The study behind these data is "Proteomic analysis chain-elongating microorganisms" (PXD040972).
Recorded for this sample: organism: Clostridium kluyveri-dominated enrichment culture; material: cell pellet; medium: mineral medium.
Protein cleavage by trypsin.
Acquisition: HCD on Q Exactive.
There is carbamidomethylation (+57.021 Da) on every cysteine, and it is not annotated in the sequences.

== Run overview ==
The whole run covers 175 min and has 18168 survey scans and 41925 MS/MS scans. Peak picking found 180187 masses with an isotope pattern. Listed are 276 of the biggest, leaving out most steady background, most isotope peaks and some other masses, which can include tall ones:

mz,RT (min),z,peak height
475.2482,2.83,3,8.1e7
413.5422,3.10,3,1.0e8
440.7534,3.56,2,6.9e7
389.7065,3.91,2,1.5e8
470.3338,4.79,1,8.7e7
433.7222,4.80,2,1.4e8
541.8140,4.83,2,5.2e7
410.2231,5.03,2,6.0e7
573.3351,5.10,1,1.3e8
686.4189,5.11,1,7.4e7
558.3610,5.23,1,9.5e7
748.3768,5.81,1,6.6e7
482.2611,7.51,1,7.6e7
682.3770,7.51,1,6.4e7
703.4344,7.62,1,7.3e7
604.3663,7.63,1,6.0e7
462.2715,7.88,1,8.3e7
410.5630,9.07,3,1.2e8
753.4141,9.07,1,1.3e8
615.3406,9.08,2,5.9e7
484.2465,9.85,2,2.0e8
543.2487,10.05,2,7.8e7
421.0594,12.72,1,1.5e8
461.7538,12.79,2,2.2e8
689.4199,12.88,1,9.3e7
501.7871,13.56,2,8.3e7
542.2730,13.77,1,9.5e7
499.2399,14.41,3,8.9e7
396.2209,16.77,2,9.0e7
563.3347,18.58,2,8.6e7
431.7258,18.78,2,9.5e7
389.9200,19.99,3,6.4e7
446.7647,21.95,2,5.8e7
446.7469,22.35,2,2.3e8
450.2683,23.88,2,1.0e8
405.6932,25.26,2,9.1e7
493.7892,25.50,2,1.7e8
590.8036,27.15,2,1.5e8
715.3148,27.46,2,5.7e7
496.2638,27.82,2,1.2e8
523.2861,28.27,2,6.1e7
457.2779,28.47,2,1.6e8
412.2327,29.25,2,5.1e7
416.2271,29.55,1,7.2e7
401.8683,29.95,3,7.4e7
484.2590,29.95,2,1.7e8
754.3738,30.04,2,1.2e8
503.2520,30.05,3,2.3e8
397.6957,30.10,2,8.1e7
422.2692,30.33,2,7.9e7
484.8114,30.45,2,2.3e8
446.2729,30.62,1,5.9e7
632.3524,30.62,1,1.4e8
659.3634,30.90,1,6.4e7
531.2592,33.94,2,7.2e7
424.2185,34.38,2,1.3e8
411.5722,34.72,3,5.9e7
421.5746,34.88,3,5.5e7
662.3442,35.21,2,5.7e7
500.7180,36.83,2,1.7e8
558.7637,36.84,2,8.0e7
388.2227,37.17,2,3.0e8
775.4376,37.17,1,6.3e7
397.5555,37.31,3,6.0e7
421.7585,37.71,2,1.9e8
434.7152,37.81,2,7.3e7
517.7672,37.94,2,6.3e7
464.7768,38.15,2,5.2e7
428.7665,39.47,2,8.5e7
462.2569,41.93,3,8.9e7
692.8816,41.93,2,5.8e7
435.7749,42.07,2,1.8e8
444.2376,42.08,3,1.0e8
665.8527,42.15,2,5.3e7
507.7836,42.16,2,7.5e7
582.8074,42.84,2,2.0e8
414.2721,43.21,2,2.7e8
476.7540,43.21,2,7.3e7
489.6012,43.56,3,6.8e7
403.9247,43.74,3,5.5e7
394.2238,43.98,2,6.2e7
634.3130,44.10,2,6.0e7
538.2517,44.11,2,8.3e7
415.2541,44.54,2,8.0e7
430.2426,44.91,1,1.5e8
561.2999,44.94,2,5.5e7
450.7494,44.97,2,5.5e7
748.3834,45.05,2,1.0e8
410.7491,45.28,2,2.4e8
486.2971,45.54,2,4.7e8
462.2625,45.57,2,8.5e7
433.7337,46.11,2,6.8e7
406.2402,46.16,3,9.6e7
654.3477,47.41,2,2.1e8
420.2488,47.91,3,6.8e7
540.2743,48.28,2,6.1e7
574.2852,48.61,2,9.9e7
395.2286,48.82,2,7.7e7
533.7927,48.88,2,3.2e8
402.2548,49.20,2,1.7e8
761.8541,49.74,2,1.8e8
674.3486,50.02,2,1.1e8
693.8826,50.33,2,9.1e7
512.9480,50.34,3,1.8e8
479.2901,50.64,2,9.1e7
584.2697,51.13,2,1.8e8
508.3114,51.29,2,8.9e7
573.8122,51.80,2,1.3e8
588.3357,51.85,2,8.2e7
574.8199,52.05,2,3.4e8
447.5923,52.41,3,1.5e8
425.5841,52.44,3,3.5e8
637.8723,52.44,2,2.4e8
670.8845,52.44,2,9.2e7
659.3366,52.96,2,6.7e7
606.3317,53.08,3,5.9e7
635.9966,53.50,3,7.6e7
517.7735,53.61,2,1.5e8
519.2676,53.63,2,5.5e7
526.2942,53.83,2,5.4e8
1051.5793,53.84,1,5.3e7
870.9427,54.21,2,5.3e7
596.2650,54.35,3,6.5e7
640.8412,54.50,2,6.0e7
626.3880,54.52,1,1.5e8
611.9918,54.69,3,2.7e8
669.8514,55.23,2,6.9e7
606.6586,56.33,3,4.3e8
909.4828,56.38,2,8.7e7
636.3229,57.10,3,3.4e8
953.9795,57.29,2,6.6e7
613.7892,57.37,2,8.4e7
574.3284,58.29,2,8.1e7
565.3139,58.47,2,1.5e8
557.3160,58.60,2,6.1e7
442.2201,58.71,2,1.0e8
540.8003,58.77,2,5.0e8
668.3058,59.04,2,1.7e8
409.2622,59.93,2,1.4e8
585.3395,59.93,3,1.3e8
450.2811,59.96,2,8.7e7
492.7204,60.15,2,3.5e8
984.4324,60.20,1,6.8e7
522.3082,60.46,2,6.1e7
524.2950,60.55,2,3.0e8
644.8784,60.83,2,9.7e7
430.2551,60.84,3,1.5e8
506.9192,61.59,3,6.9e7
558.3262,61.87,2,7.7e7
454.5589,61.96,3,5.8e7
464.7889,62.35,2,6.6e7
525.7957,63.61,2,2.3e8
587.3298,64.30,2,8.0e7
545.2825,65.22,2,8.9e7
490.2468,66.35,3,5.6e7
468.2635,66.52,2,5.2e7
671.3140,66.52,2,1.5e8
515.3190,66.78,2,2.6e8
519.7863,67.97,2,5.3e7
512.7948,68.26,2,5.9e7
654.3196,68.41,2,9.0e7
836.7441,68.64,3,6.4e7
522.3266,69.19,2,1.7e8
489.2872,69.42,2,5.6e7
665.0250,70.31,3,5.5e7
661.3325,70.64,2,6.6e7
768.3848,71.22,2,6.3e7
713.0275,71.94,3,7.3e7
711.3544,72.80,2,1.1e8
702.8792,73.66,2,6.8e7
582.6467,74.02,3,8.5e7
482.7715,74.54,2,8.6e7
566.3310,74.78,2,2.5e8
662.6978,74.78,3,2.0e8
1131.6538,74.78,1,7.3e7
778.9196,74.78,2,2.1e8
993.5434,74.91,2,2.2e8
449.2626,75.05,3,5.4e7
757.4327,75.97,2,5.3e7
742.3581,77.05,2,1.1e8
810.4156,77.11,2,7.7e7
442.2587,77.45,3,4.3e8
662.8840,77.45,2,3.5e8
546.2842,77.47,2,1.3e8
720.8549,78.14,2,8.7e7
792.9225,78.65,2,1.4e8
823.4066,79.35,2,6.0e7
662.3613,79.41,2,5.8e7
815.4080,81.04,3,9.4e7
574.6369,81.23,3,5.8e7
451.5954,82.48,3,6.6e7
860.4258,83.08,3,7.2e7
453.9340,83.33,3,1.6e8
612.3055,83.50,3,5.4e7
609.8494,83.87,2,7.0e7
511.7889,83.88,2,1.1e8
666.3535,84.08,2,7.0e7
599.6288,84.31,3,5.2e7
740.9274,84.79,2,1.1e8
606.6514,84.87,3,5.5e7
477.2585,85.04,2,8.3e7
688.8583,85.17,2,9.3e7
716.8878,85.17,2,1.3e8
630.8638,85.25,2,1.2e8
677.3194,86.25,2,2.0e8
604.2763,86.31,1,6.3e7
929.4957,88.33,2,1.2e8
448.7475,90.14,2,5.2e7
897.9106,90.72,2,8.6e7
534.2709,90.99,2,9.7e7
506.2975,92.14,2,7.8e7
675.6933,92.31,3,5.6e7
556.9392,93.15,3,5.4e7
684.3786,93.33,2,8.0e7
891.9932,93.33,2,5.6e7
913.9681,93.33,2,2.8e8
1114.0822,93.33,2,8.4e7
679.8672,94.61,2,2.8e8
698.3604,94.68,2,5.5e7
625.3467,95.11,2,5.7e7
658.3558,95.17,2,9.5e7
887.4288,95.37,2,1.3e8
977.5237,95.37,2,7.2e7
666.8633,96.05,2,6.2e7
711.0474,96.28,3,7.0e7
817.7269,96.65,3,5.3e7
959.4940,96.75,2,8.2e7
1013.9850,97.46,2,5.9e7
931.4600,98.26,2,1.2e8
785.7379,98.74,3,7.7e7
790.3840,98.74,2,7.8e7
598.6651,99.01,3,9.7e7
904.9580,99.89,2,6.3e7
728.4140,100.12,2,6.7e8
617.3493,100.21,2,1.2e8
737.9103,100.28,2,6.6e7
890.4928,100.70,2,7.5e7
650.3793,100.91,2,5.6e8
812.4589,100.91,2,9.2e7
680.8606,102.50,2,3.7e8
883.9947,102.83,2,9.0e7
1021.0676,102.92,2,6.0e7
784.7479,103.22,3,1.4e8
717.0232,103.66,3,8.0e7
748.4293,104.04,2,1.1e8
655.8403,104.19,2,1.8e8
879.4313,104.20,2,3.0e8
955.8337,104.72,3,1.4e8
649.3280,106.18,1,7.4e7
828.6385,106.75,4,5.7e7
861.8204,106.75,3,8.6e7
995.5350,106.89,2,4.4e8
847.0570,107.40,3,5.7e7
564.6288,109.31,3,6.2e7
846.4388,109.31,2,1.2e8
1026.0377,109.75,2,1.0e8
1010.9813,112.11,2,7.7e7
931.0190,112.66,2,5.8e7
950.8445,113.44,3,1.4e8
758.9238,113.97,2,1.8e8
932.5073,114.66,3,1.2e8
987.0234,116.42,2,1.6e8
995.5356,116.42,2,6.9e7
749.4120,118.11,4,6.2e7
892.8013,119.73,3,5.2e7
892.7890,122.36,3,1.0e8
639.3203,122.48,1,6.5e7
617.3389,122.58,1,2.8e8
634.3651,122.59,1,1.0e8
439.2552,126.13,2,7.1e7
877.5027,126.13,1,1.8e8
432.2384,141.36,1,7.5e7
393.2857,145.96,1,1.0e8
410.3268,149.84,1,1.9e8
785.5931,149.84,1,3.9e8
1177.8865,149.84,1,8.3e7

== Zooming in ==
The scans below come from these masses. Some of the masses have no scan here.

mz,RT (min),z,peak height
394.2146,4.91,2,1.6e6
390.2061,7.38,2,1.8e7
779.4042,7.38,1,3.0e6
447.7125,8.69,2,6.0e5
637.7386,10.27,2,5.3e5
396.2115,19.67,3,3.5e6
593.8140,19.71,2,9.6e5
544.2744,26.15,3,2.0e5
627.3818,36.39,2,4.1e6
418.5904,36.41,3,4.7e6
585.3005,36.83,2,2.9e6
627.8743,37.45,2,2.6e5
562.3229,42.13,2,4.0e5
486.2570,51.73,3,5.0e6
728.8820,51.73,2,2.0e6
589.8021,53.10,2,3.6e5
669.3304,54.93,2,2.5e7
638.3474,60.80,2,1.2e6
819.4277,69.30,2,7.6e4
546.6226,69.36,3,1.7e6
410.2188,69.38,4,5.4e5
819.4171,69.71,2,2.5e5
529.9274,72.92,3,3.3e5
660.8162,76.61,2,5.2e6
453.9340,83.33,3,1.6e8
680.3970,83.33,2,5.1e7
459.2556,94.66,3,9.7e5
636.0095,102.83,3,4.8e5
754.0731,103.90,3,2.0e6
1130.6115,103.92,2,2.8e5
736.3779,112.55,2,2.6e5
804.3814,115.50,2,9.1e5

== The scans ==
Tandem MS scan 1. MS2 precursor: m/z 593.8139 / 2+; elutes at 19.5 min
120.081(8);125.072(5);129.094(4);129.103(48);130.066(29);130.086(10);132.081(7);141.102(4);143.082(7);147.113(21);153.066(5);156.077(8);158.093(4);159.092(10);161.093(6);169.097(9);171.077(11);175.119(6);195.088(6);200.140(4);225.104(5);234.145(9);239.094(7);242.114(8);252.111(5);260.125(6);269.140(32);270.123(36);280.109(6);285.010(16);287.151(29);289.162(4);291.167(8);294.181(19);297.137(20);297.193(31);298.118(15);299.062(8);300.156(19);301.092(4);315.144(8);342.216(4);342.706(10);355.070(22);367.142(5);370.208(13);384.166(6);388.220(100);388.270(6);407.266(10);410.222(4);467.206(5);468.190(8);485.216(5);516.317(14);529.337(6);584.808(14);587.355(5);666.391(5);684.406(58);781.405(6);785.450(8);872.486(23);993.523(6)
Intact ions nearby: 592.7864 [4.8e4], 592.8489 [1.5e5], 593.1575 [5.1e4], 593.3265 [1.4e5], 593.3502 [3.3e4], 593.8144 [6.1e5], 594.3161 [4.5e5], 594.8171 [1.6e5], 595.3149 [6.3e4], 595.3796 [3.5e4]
Candidates:
1. QWSTPAKPGSK (prob. 99%)
Peak identities: 129.103 (y1-H2O), 130.086 (y1-NH3), 141.102 (internal-PA-CO), 147.113 (y1), 159.092 (imm W), 169.097 (internal-PA), 200.140 (internal-AK), 234.145 (y2), 242.114 (internal-PGS), 287.151 (a2), 291.167 (y3), 294.181 (y6 2+), 297.137 (b2-H2O), 297.193 (internal-PAK), 298.118 (b2-NH3), 315.144 (b2), 342.706 (y7 2+), 370.208 (y4-H2O), 384.166 (b3-H2O), 388.220 (y4), 485.216 (b4-H2O), 516.317 (y5), 584.808 (precursor-H2O 2+), 587.355 (y6), 666.391 (y7-H2O), 684.406 (y7), 781.405 (b7-H2O), 785.450 (y8), 872.486 (y9)

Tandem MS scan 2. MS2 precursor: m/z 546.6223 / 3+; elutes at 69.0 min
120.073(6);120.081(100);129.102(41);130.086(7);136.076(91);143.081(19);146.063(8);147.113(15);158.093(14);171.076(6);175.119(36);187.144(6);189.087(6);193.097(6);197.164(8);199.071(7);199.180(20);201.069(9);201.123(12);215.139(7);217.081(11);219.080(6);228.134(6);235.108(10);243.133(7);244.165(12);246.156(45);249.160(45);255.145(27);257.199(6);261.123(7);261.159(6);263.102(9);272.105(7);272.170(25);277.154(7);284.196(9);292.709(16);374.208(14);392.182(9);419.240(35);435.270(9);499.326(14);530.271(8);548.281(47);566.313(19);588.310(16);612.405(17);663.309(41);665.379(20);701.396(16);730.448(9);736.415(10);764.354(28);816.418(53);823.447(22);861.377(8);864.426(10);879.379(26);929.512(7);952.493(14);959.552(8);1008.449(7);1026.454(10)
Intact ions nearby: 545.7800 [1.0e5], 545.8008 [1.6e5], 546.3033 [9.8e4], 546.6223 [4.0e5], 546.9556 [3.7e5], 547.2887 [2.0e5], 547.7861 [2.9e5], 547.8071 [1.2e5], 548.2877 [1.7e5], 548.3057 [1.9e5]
Candidates:
1. KKEIIFDTDEFPR (prob. 99%)
Peak identities: 120.081 (imm F), 129.102 (b2 2+), 158.093 (y1-NH3), 175.119 (y1), 189.087 (internal-DT-CO), 199.071 (internal-DT-H2O), 215.139 (internal-EI-CO), 217.081 (internal-DT), 235.108 (internal-FD-CO), 243.133 (internal-EI), 255.145 (y2-NH3), 257.199 (b2), 261.159 (internal-IF), 263.102 (internal-FD), 272.170 (y2), 419.240 (y3), 499.326 (b4), 530.271 (y4-H2O), 548.281 (y4), 612.405 (b5), 663.309 (y5), 764.354 (y6), 861.377 (y7-H2O), 879.379 (y7), 1008.449 (y8-H2O), 1026.454 (y8)

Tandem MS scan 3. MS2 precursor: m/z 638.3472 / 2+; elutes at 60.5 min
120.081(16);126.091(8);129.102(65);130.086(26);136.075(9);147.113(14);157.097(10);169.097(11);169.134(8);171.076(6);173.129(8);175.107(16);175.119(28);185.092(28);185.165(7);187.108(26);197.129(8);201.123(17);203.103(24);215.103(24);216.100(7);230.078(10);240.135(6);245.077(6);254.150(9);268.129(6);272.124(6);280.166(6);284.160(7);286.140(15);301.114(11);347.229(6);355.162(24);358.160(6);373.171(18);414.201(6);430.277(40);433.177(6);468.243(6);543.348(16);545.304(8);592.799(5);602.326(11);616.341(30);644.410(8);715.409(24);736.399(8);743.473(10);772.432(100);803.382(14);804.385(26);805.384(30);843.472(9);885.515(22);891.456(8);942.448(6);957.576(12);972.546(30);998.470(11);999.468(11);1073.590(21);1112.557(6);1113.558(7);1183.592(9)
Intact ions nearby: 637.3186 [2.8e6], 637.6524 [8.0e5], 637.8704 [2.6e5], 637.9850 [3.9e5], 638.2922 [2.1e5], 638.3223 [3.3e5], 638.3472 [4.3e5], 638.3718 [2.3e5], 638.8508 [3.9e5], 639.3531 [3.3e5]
Candidates:
1. TTTSIGVADALAR (prob. 99%)
Peak identities: 129.102 (internal-GV-CO), 157.097 (internal-GV), 173.129 (internal-SI-CO), 175.107 (a2), 175.119 (y1), 185.092 (b2-H2O), 201.123 (internal-SI), 203.103 (b2), 286.140 (b3-H2O), 373.171 (b4-H2O), 430.277 (y4), 545.304 (y5), 616.341 (y6), 715.409 (y7), 772.432 (y8), 885.515 (y9), 972.546 (y10), 1073.590 (y11)

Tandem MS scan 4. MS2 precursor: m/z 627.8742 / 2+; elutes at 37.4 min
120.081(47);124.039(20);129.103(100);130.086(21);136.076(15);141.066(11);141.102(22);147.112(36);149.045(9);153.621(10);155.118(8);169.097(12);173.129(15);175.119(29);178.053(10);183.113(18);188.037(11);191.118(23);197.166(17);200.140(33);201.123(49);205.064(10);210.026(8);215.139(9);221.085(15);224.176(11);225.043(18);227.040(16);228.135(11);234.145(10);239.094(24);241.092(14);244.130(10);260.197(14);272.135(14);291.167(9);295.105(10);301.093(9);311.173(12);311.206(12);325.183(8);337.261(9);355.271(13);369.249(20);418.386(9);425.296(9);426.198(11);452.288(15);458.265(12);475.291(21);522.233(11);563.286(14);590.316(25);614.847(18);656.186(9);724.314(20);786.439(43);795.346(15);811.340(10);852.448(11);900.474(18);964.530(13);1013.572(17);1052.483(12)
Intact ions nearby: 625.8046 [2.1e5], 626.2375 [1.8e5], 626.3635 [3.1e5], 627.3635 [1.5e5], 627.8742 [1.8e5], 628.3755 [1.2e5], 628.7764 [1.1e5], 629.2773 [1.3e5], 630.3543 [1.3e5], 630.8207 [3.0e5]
Candidates:
1. KLINPVN[Deamidated]QSIK (prob. 98%)
Peak identities: 129.103 (y1-H2O), 130.086 (y1-NH3), 147.112 (y1), 224.176 (b2-H2O), 260.197 (y2), 311.173 (internal-NPV), 337.261 (b3-H2O), 355.271 (b3), 426.198 (internal-NPVN[Deamidated]), 452.288 (b4-NH3), 458.265 (y4-NH3), 475.291 (y4), 590.316 (y5), 786.439 (y7), 900.474 (y8), 1013.572 (y9)

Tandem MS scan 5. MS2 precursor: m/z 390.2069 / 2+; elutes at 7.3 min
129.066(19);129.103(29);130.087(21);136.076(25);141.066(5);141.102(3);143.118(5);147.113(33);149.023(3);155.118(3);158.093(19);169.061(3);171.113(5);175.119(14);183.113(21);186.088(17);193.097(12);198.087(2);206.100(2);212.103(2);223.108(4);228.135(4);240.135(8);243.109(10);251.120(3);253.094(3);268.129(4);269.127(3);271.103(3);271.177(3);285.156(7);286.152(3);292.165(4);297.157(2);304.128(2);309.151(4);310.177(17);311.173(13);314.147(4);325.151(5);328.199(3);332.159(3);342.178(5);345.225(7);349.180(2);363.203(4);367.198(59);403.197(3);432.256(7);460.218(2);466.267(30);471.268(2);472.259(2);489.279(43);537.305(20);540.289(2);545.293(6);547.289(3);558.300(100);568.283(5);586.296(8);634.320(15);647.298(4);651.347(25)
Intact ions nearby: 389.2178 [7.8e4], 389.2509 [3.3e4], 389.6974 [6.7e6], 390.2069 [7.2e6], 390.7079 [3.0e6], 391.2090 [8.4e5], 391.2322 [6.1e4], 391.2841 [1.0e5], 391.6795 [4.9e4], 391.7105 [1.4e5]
Candidates:
1. GANAVGYK (prob. 99%)
Peak identities: 129.066 (b2), 129.103 (y1-H2O), 130.087 (y1-NH3), 136.076 (imm Y), 147.113 (y1), 228.135 (internal-AVG), 243.109 (b3), 285.156 (internal-NAV), 286.152 (a4), 292.165 (y2-H2O), 310.177 (y2), 314.147 (b4), 342.178 (internal-NAVG), 367.198 (y3), 466.267 (y4), 537.305 (y5), 634.320 (y6-NH3), 651.347 (y6)

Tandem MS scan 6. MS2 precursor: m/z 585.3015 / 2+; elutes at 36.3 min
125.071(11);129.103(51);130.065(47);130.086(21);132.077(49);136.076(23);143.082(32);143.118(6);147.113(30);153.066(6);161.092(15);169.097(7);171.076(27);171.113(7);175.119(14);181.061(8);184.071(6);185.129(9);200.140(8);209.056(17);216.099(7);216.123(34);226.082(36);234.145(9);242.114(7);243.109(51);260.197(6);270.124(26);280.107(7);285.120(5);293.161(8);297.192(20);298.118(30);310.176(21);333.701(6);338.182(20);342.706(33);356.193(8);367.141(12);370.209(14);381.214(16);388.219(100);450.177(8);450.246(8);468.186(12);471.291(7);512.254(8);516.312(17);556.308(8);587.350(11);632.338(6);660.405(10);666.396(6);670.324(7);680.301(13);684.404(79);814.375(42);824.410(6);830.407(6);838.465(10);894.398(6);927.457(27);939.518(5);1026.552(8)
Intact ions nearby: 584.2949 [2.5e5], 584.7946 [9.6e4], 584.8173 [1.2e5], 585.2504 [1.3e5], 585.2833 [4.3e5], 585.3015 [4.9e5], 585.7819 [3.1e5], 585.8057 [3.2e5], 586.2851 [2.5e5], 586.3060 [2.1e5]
Relative to scan 1, this peptide measures about 17.02 Da lighter. Recurring here: scan 1's y1, y2, y4, y5, y6, y7 and y7 2+. Moved by the same mass: that scan's b2 to 298.118.
Candidates:
1. [Gln->pyro-Glu]-QWSTPAKPGSK (prob. 99%)
Peak identities: 129.103 (y1-H2O), 130.086 (y1-NH3), 147.113 (y1), 234.145 (y2), 242.114 (internal-PGS), 270.124 (a2), 280.107 (b2-H2O), 297.192 (internal-PAK), 298.118 (b2), 333.701 (y7-H2O 2+), 342.706 (y7 2+), 367.141 (b3-H2O), 370.209 (y4-H2O), 388.219 (y4), 468.186 (b4-H2O), 516.312 (y5), 587.350 (y6), 666.396 (y7-H2O), 684.404 (y7)

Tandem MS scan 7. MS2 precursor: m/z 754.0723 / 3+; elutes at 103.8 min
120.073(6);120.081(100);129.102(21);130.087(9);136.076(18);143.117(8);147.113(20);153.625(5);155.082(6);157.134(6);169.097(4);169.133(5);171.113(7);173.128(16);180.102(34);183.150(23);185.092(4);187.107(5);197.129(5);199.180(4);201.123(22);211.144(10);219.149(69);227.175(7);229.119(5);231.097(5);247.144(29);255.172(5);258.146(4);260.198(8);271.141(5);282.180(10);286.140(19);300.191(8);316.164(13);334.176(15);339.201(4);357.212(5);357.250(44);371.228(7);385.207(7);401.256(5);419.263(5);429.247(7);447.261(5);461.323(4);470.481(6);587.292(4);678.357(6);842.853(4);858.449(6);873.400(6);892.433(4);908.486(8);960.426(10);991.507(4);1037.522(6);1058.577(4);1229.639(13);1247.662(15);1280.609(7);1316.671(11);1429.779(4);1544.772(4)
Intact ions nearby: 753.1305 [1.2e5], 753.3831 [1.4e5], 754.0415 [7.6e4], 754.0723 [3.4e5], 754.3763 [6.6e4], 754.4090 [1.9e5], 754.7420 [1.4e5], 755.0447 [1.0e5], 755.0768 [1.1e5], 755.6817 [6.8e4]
Candidates:
1. FVSLVGIDLSGNDTDEKIPIK (prob. 99%)
Peak identities: 120.081 (imm F), 129.102 (y1-H2O), 130.087 (y1-NH3), 143.117 (internal-GI-CO), 147.113 (y1), 169.097 (internal-VS-H2O), 171.113 (internal-GI), 173.128 (internal-SL-CO), 183.150 (internal-IP-CO), 187.107 (internal-VS), 201.123 (internal-SL), 211.144 (internal-IP), 219.149 (a2), 229.119 (internal-ID), 247.144 (b2), 258.146 (internal-EK), 260.198 (y2), 282.180 (internal-VSL-H2O), 286.140 (internal-GID), 300.191 (internal-VSL), 316.164 (b3-H2O), 334.176 (b3), 357.212 (internal-SLVG), 357.250 (y3), 371.228 (internal-EKI), 385.207 (internal-VGID), 419.263 (a4), 429.247 (b4-H2O), 447.261 (b4), 1058.577 (y9), 1229.639 (y11), 1316.671 (y12), 1544.772 (y14)

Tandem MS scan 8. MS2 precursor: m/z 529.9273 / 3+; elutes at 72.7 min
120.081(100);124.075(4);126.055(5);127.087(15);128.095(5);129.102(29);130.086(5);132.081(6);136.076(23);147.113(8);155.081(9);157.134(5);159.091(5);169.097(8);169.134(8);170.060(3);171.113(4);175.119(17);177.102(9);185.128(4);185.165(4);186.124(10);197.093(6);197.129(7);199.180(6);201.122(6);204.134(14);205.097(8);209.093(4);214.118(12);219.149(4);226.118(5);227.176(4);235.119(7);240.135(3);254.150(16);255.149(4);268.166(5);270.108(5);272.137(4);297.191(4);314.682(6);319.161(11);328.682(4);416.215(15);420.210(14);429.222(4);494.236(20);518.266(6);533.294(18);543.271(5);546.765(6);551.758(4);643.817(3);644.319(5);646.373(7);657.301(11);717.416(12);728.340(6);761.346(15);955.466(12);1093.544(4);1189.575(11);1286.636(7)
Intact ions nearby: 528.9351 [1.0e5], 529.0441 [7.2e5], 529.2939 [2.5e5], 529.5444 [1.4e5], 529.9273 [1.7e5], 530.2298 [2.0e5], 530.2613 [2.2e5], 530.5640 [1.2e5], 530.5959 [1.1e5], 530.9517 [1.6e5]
Candidates:
1. FGPPPHGGLAYGFDR (prob. 99%)
Peak identities: 120.081 (imm F), 136.076 (imm Y), 175.119 (y1), 177.102 (a2), 205.097 (b2), 272.137 (y2-H2O), 494.236 (y4), 543.271 (internal-PPPHGG), 546.765 (y10 2+), 643.817 (y12 2+), 644.319 (y12 2+ 13C), 657.301 (y5), 728.340 (y6), 955.466 (y9), 1189.575 (y11), 1286.636 (y12)

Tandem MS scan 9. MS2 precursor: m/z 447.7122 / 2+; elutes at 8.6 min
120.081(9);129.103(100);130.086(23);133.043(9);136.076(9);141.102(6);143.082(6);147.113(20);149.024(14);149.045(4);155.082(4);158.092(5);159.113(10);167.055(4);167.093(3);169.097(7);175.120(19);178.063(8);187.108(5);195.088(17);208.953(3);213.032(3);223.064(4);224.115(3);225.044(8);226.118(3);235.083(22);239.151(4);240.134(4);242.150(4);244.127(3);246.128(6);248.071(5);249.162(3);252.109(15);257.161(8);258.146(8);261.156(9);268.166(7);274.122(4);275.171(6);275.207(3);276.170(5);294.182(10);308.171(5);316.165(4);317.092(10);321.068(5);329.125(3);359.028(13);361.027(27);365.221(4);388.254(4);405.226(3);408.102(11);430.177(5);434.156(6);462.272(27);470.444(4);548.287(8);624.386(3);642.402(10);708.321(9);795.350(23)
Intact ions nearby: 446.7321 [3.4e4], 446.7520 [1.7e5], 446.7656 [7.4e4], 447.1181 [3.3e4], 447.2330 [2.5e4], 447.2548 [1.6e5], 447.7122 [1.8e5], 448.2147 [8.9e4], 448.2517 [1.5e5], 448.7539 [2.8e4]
Candidates:
1. VSCCIQK (prob. 99%)
Peak identities: 129.103 (y1-H2O), 130.086 (y1-NH3), 133.043 (imm C(cam)), 147.113 (y1), 159.113 (a2), 169.097 (b2-H2O), 187.108 (b2), 257.161 (y2-H2O), 258.146 (y2-NH3), 275.171 (y2), 329.125 (b3-H2O), 388.254 (y3), 408.102 (internal-SCC), 434.156 (internal-CCI), 548.287 (y4), 708.321 (y5), 795.350 (y6)

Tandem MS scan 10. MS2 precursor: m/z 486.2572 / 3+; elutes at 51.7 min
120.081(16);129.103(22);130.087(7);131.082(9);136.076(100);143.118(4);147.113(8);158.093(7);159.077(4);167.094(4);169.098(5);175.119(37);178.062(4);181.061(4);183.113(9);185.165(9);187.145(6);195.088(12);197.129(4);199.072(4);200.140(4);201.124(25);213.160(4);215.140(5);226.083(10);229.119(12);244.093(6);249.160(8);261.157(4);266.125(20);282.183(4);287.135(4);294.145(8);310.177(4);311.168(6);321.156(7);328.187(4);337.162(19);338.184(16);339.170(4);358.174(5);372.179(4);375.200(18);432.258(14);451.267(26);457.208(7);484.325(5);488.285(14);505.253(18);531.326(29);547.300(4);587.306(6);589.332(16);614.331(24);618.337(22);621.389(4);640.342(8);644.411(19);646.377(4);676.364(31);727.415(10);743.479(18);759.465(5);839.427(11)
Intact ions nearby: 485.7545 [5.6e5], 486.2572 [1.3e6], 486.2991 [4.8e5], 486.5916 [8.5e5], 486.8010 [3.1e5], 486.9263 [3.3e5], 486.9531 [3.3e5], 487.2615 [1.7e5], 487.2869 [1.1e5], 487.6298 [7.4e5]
Candidates:
1. GHAAPALYSTLAER (prob. 99%)
Peak identities: 136.076 (imm Y), 158.093 (y1-NH3), 167.094 (a2), 169.098 (internal-AP), 175.119 (y1), 187.145 (internal-TL-CO), 195.088 (b2), 197.129 (internal-TL-H2O), 215.140 (internal-TL), 266.125 (b3), 282.183 (internal-PAL), 287.135 (y2-NH3), 337.162 (b4), 358.174 (y3-NH3), 375.200 (y3), 488.285 (y4), 505.253 (b6), 589.332 (y5), 618.337 (b7), 676.364 (y6), 839.427 (y7)

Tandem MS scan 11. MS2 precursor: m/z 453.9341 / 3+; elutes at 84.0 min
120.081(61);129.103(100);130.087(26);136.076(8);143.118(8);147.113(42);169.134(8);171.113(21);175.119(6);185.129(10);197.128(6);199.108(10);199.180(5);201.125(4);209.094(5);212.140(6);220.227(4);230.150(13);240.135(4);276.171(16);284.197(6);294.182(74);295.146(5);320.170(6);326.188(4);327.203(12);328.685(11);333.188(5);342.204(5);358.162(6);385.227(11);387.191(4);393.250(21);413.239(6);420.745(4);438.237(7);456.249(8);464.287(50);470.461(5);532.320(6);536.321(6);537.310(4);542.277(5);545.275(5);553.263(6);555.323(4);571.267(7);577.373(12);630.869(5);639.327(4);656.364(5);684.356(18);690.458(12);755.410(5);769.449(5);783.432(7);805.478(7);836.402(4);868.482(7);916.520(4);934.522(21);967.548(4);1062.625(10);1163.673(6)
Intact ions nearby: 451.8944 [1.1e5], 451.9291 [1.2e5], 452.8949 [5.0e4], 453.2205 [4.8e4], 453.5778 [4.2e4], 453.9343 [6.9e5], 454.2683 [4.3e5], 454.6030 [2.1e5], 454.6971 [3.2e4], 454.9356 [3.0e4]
Candidates:
1. VPTKEDLIAVFK (prob. 99%)
Peak identities: 120.081 (imm F), 129.103 (y1-H2O), 130.087 (y1-NH3), 143.118 (internal-AV-CO), 147.113 (y1), 169.134 (a2), 171.113 (internal-AV), 185.129 (internal-IA), 197.128 (b2), 199.108 (internal-PT), 212.140 (internal-TK-H2O), 230.150 (internal-TK), 276.171 (y2-H2O), 284.197 (internal-IAV), 294.182 (y2), 327.203 (internal-PTK), 342.204 (internal-DLI), 358.162 (internal-EDL), 393.250 (y3), 413.239 (internal-DLIA), 456.249 (internal-PTKE), 464.287 (y4), 537.310 (b5-H2O), 555.323 (b5), 577.373 (y5), 630.869 (y11 2+), 684.356 (internal-PTKEDL), 690.458 (y6), 783.432 (b7), 805.478 (y7), 916.520 (y8-H2O), 934.522 (y8), 967.548 (b9), 1062.625 (y9), 1163.673 (y10)

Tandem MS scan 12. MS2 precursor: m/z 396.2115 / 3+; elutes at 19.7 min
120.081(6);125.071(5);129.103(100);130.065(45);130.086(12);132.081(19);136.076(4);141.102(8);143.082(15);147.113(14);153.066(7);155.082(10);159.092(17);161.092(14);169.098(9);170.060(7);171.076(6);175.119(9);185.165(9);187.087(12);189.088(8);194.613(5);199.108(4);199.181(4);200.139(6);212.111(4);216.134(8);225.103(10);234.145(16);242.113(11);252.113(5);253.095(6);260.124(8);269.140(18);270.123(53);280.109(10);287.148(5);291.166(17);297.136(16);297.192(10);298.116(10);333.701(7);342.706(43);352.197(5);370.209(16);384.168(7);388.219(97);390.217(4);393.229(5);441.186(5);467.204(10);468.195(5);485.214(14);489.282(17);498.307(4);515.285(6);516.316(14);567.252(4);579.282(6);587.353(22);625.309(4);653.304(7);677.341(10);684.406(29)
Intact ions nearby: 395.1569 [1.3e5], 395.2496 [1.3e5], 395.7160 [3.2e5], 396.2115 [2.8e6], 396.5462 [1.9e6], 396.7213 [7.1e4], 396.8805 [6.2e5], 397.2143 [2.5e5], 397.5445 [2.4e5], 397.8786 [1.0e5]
Same neutral mass as scan 1, at another charge and at about the same time. Shared peaks include scan 1's y1, y2, y3, y4, y5, y6, y7 and y7 2+.
Candidates:
1. QWSTPAKPGSK (prob. 99%)
Peak identities: 129.103 (y1-H2O), 130.086 (y1-NH3), 141.102 (internal-PA-CO), 147.113 (y1), 155.082 (internal-PG), 159.092 (imm W), 161.092 (internal-ST-CO), 169.098 (internal-PA), 171.076 (internal-ST-H2O), 189.088 (internal-ST), 194.613 (y4 2+), 199.108 (internal-TP), 200.139 (internal-AK), 216.134 (y2-H2O), 234.145 (y2), 242.113 (internal-PGS), 287.148 (a2), 291.166 (y3), 297.136 (b2-H2O), 297.192 (internal-PAK), 298.116 (b2-NH3), 333.701 (y7-H2O 2+), 342.706 (y7 2+), 370.209 (y4-H2O), 384.168 (b3-H2O), 388.219 (y4), 393.229 (y8 2+), 485.214 (b4-H2O), 498.307 (y5-H2O), 516.316 (y5), 587.353 (y6), 653.304 (b6-H2O), 684.406 (y7)

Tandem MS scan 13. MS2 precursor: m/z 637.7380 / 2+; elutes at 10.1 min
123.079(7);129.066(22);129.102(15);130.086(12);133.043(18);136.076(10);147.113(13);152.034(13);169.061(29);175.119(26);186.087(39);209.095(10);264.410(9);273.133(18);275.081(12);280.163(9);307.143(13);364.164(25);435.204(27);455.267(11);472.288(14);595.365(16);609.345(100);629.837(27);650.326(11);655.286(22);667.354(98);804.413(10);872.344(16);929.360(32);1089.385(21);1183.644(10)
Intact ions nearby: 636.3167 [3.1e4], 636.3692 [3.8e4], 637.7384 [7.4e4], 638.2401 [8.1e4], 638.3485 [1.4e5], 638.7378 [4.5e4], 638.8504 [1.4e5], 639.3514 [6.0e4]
Candidates:
1. GQCGGCGYAGCK (prob. 99%)
Peak identities: 129.102 (y1-H2O), 130.086 (y1-NH3), 133.043 (imm C(cam)), 136.076 (imm Y), 147.113 (y1), 169.061 (b2-NH3), 186.087 (b2), 275.081 (internal-CGG), 307.143 (y2), 364.164 (y3), 435.204 (y4), 655.286 (y6), 872.344 (y8), 929.360 (y9), 1089.385 (y10)
Apparently also in the isolation window: RALNPDHPVTR (2+), giving 175.119 (y1), 472.288 (y4), 609.345 (y5), 667.354 (b6), 804.413 (b7)

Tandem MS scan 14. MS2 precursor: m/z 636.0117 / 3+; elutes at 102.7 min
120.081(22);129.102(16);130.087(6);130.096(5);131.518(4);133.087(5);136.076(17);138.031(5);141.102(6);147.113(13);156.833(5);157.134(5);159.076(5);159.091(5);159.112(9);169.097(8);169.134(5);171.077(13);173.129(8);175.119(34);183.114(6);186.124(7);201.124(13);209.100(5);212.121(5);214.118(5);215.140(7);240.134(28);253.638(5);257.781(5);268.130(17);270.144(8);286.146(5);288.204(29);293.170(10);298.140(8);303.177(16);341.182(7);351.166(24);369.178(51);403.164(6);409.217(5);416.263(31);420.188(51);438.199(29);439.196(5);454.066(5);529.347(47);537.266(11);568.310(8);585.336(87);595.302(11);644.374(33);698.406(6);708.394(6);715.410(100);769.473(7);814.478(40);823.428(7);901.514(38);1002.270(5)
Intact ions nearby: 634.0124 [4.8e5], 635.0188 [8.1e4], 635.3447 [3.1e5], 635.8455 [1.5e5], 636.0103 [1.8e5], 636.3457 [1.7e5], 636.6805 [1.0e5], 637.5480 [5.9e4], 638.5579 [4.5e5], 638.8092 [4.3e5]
Candidates:
1. GTLHWINVDTAIPAEIR (prob. 85%)
Peak identities: 159.076 (b2), 159.091 (imm W), 175.119 (y1), 288.204 (y2), 293.170 (y5 2+), 298.140 (internal-PAE), 409.217 (b4), 568.310 (y5-NH3), 585.336 (y5), 595.302 (b5), 698.406 (y6), 708.394 (b6)

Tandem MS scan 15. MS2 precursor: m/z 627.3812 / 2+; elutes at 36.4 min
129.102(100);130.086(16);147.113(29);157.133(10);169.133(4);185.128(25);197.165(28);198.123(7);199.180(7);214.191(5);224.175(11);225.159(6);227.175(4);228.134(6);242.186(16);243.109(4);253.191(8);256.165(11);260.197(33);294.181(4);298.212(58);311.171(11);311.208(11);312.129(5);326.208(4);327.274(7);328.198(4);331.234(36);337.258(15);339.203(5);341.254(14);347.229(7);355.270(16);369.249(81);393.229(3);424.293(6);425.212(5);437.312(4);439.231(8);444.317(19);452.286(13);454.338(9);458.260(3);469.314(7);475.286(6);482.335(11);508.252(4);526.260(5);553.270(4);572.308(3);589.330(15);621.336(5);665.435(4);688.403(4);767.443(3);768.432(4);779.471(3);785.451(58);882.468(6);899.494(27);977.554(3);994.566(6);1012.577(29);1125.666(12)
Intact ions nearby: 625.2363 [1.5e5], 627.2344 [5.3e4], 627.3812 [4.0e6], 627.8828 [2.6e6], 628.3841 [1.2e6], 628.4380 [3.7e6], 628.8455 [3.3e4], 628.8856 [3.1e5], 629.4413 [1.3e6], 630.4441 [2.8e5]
Relative to scan 4, the neutral mass is about 0.99 Da lighter. Shared peaks include scan 4's b3, y1, y2 and y4. Shifted by that mass: scan 4's y5 to 589.330, y7 to 785.451, y8 to 899.494, y9 to 1012.577.
Candidates:
1. KLINPVNQSIK (prob. 99%)
Peak identities: 129.102 (y1-H2O), 130.086 (y1-NH3), 147.113 (y1), 199.180 (internal-LI-CO), 214.191 (a2), 224.175 (b2-H2O), 225.159 (b2-NH3), 227.175 (internal-LI), 228.134 (internal-IN), 242.186 (b2), 243.109 (internal-NQ), 260.197 (y2), 311.171 (internal-NPV), 327.274 (a3), 337.258 (b3-H2O), 347.229 (y3), 355.270 (b3), 393.229 (y7 2+), 425.212 (internal-NPVN), 439.231 (internal-PVNQ), 452.286 (b4-NH3), 458.260 (y4-NH3), 469.314 (b4), 475.286 (y4), 526.260 (internal-PVNQS), 572.308 (y5-NH3), 589.330 (y5), 665.435 (b6), 688.403 (y6), 767.443 (y7-H2O), 768.432 (y7-NH3), 779.471 (b7), 785.451 (y7), 882.468 (y8-NH3), 899.494 (y8), 994.566 (b9), 1012.577 (y9), 1125.666 (y10)

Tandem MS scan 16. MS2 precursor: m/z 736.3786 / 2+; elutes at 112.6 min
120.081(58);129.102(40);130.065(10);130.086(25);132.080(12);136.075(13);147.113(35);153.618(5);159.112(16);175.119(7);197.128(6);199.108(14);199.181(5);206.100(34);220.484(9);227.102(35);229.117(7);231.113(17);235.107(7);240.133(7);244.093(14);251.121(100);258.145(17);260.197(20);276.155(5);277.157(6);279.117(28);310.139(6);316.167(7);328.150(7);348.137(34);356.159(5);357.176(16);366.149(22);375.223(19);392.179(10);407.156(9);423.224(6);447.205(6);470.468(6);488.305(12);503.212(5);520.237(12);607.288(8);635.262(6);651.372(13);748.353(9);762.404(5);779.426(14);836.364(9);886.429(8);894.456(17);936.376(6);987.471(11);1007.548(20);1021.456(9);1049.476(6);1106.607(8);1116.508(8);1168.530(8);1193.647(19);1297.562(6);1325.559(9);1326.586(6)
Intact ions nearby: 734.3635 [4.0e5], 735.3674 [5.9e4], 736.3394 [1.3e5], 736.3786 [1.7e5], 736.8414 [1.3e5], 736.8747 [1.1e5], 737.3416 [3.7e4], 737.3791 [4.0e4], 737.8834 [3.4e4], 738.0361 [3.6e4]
Candidates:
1. MFSVLDQYIDLK (prob. 99%)
Peak identities: 120.081 (imm F), 129.102 (y1-H2O), 130.086 (y1-NH3), 136.075 (imm Y), 147.113 (y1), 229.117 (internal-LD), 235.107 (internal-FS), 244.093 (internal-DQ), 251.121 (a2), 260.197 (y2), 277.157 (internal-YI), 279.117 (b2), 348.137 (b3-H2O), 357.176 (internal-LDQ), 366.149 (b3), 375.223 (y3), 392.179 (internal-YID), 407.156 (internal-DQY), 447.205 (b4-H2O), 488.305 (y4), 520.237 (internal-LDQY), 651.372 (y5), 762.404 (y6-NH3), 779.426 (y6), 894.456 (y7), 1007.548 (y8), 1106.607 (y9), 1193.647 (y10)

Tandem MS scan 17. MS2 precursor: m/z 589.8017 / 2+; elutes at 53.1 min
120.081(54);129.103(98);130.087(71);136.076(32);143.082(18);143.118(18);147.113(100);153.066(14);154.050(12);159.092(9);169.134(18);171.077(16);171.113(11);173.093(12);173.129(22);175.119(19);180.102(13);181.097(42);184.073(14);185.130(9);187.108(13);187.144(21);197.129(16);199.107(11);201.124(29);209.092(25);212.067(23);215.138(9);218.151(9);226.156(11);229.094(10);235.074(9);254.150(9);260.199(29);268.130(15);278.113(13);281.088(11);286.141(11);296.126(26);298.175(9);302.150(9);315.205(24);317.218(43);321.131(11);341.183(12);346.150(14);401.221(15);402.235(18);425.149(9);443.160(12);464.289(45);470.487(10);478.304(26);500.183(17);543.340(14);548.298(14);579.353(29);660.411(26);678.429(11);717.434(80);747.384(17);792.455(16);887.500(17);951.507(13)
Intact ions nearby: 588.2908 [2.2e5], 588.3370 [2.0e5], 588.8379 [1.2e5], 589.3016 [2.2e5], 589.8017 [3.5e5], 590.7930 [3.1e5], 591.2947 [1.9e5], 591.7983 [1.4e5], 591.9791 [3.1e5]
Candidates:
1. EPSM[Oxidation]GPVFGIK picked at isotope +1 (prob. 99%)
Peak identities: 120.081 (imm F), 129.103 (y1-H2O), 130.087 (y1-NH3), 147.113 (y1), 199.107 (a2), 209.092 (b2-H2O), 254.150 (internal-GPV), 260.199 (y2), 286.141 (a3), 296.126 (b3-H2O), 317.218 (y3), 401.221 (internal-GPVF), 443.160 (b4-H2O), 464.289 (y4), 500.183 (b5-H2O), 660.411 (y6), 717.434 (y7), 887.500 (y9-CH4SO), 951.507 (y9)

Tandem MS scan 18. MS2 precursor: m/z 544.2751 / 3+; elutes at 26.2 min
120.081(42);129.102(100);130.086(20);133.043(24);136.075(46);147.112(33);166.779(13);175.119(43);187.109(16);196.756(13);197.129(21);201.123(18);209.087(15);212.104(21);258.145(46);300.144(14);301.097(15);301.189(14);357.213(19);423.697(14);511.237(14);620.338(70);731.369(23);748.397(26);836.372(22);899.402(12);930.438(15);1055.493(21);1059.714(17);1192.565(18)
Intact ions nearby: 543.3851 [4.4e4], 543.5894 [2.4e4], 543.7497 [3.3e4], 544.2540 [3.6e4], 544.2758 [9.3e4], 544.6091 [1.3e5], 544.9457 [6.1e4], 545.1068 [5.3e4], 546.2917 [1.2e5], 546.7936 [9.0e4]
Candidates:
1. KPNVHCFQSGSTLR (prob. 90%)
Peak identities: 120.081 (imm F), 133.043 (imm C(cam)), 175.119 (y1), 620.338 (y6), 731.369 (y7-NH3), 748.397 (y7), 1055.493 (y9), 1192.565 (y10)

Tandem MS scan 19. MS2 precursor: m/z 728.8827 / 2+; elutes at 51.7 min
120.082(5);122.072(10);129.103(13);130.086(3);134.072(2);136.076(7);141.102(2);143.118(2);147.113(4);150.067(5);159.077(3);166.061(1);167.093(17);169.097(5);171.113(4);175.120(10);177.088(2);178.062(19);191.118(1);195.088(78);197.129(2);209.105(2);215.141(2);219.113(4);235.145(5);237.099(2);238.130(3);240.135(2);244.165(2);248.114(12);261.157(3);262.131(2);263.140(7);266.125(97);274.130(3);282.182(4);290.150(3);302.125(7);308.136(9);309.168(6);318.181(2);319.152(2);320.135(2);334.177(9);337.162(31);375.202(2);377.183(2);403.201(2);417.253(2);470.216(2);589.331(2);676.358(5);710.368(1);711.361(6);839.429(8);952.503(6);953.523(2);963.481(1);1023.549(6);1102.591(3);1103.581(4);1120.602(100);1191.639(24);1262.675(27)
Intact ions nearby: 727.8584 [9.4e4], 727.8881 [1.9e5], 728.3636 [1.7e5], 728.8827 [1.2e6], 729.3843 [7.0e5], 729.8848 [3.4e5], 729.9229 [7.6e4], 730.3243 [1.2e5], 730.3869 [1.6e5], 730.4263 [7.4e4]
Same neutral mass as scan 10, at another charge and at about the same time. Recurring here: that scan's b2, b3, b4, y1, y3, y5, y6 and y7.
Candidates:
1. GHAAPALYSTLAER (prob. 99%)
Peak identities: 136.076 (imm Y), 141.102 (internal-AP-CO), 167.093 (a2), 169.097 (internal-AP), 175.120 (y1), 195.088 (b2), 197.129 (internal-TL-H2O), 209.105 (internal-HA), 215.141 (internal-TL), 238.130 (a3), 240.135 (internal-AAP), 248.114 (b3-H2O), 266.125 (b3), 282.182 (internal-PAL), 309.168 (a4), 319.152 (b4-H2O), 337.162 (b4), 375.202 (y3), 589.331 (y5), 676.358 (y6), 839.429 (y7), 952.503 (y8), 1023.549 (y9), 1102.591 (y10-H2O), 1103.581 (y10-NH3), 1120.602 (y10), 1191.639 (y11), 1262.675 (y12)

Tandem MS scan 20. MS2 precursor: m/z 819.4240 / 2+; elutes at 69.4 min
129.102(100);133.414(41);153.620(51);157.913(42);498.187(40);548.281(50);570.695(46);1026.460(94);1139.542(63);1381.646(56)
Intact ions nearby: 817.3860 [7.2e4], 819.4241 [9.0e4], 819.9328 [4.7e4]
Candidates:
1. KKEIIFDTDEFPR (prob. 90%)
Peak identities: 548.281 (y4), 1026.460 (y8), 1139.542 (y9), 1381.646 (y11)

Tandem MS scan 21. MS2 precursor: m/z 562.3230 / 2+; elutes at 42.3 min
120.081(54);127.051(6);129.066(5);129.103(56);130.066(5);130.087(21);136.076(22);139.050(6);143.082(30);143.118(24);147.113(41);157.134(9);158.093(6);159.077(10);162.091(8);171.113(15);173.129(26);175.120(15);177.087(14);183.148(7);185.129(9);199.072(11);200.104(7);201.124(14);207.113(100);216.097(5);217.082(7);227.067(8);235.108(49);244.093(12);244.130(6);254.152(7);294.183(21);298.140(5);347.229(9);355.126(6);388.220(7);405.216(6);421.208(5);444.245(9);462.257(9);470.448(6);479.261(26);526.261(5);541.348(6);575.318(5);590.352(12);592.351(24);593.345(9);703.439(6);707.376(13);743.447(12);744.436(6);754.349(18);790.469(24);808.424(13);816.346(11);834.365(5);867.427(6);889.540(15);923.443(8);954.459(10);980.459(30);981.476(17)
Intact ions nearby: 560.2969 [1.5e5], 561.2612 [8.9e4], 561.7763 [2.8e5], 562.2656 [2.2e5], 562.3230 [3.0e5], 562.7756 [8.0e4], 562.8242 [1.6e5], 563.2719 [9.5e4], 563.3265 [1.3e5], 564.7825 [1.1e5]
Candidates:
1. SFVSIKDTVK (prob. 99%)
Peak identities: 120.081 (imm F), 129.103 (y1-H2O), 130.087 (y1-NH3), 147.113 (y1), 207.113 (a2), 235.108 (b2), 347.229 (y3), 421.208 (b4), 444.245 (y4-H2O), 462.257 (y4), 590.352 (y5), 703.439 (y6), 790.469 (y7), 889.540 (y8)

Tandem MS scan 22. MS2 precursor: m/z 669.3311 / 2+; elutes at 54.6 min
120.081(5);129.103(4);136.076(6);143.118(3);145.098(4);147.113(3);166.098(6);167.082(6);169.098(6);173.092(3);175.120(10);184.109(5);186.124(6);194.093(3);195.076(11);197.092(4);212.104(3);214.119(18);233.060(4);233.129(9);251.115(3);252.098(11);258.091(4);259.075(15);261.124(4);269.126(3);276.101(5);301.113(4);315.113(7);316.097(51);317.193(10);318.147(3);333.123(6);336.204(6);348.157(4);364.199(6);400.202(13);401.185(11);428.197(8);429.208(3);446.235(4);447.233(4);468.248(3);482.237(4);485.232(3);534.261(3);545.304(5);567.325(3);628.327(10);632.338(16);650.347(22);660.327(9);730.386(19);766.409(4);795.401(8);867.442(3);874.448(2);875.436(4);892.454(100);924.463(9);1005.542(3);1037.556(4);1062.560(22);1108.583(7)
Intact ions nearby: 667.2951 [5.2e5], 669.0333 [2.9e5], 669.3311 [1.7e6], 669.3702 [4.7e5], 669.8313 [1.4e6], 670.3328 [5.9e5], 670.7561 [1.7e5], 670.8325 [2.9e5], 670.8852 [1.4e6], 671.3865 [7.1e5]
Candidates:
1. QM[Oxidation]GLPYSVEAAR (prob. 99%)
Peak identities: 136.076 (imm Y), 175.120 (y1), 212.104 (b2-CH4SO), 233.129 (internal-PY-CO), 258.091 (b2-H2O), 259.075 (b2-NH3), 261.124 (internal-PY), 269.126 (b3-CH4SO), 276.101 (b2), 315.113 (b3-H2O), 316.097 (b3-NH3), 317.193 (y3), 318.147 (internal-M[Oxidation]GL), 333.123 (b3), 348.157 (internal-PYS), 428.197 (b4-H2O), 429.208 (y4-NH3), 446.235 (y4), 545.304 (y5), 632.338 (y6), 660.327 (precursor-H2O 2+), 795.401 (y7), 874.448 (y8-H2O), 892.454 (y8), 1005.542 (y9), 1062.560 (y10)

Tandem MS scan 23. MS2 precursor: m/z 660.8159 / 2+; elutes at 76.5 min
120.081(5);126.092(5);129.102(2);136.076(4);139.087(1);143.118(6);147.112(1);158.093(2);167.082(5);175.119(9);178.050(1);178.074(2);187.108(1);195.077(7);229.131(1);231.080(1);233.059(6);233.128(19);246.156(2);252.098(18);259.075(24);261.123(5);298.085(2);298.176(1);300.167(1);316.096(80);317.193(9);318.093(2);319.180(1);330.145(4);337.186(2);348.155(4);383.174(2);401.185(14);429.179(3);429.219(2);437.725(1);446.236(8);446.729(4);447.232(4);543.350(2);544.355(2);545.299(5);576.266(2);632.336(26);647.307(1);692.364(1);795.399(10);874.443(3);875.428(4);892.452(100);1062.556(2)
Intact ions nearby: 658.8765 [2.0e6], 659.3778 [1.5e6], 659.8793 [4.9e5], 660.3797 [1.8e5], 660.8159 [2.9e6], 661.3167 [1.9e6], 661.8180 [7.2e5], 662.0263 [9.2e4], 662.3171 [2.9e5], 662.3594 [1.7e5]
Against scan 22, this peptide measures about 17.03 Da lighter. The peaks in common include scan 22's y1, y3, y4, y5, y6, y7, y8 and y10. Shifted by that mass: that scan's b2 to 259.075, b3 to 316.096.
Candidates:
1. [Gln->pyro-Glu]-QM[Oxidation]GLPYSVEAAR (prob. 99%)
Peak identities: 136.076 (imm Y), 158.093 (y1-NH3), 175.119 (y1), 187.108 (internal-SV), 195.077 (b2-CH4SO), 229.131 (y2-NH3), 231.080 (a2), 233.128 (internal-PY-CO), 246.156 (y2), 252.098 (b3-CH4SO), 259.075 (b2), 261.123 (internal-PY), 298.085 (b3-H2O), 300.167 (y3-NH3), 316.096 (b3), 317.193 (y3), 330.145 (internal-PYS-H2O), 348.155 (internal-PYS), 401.185 (a4), 429.179 (b4), 437.725 (y8-H2O 2+), 446.236 (y4), 446.729 (y8 2+), 447.232 (y8 2+ 13C), 545.299 (y5), 576.266 (internal-PYSVE), 632.336 (y6), 647.307 (internal-PYSVEA), 795.399 (y7), 874.443 (y8-H2O), 875.428 (y8-NH3), 892.452 (y8), 1062.556 (y10)

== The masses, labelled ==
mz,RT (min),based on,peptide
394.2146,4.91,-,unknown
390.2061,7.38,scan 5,GANAVGYK
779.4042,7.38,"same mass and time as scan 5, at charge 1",GANAVGYK
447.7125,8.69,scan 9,VSCCIQK
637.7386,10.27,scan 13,GQCGGCGYAGCK
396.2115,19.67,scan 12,QWSTPAKPGSK
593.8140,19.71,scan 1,QWSTPAKPGSK
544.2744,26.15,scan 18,KPNVHCFQSGSTLR
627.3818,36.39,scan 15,KLINPVNQSIK
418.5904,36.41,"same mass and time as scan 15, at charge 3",KLINPVNQSIK
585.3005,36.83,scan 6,[Gln->pyro-Glu]-QWSTPAKPGSK
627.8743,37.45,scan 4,KLINPVN[Deamidated]QSIK
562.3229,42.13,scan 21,SFVSIKDTVK
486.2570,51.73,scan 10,GHAAPALYSTLAER
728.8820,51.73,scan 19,GHAAPALYSTLAER
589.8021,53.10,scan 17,EPSM[Oxidation]GPVFGIK picked at isotope +1
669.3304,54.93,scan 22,QM[Oxidation]GLPYSVEAAR
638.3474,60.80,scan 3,TTTSIGVADALAR
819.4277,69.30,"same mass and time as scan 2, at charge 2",KKEIIFDTDEFPR
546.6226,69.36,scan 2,KKEIIFDTDEFPR
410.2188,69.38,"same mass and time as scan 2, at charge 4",KKEIIFDTDEFPR
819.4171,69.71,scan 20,KKEIIFDTDEFPR
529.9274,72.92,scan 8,FGPPPHGGLAYGFDR
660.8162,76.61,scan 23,[Gln->pyro-Glu]-QM[Oxidation]GLPYSVEAAR
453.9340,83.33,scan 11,VPTKEDLIAVFK
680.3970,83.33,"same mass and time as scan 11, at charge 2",VPTKEDLIAVFK
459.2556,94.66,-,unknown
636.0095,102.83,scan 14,GTLHWINVDTAIPAEIR
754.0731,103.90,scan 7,FVSLVGIDLSGNDTDEKIPIK
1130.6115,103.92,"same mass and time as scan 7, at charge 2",FVSLVGIDLSGNDTDEKIPIK
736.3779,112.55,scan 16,MFSVLDQYIDLK
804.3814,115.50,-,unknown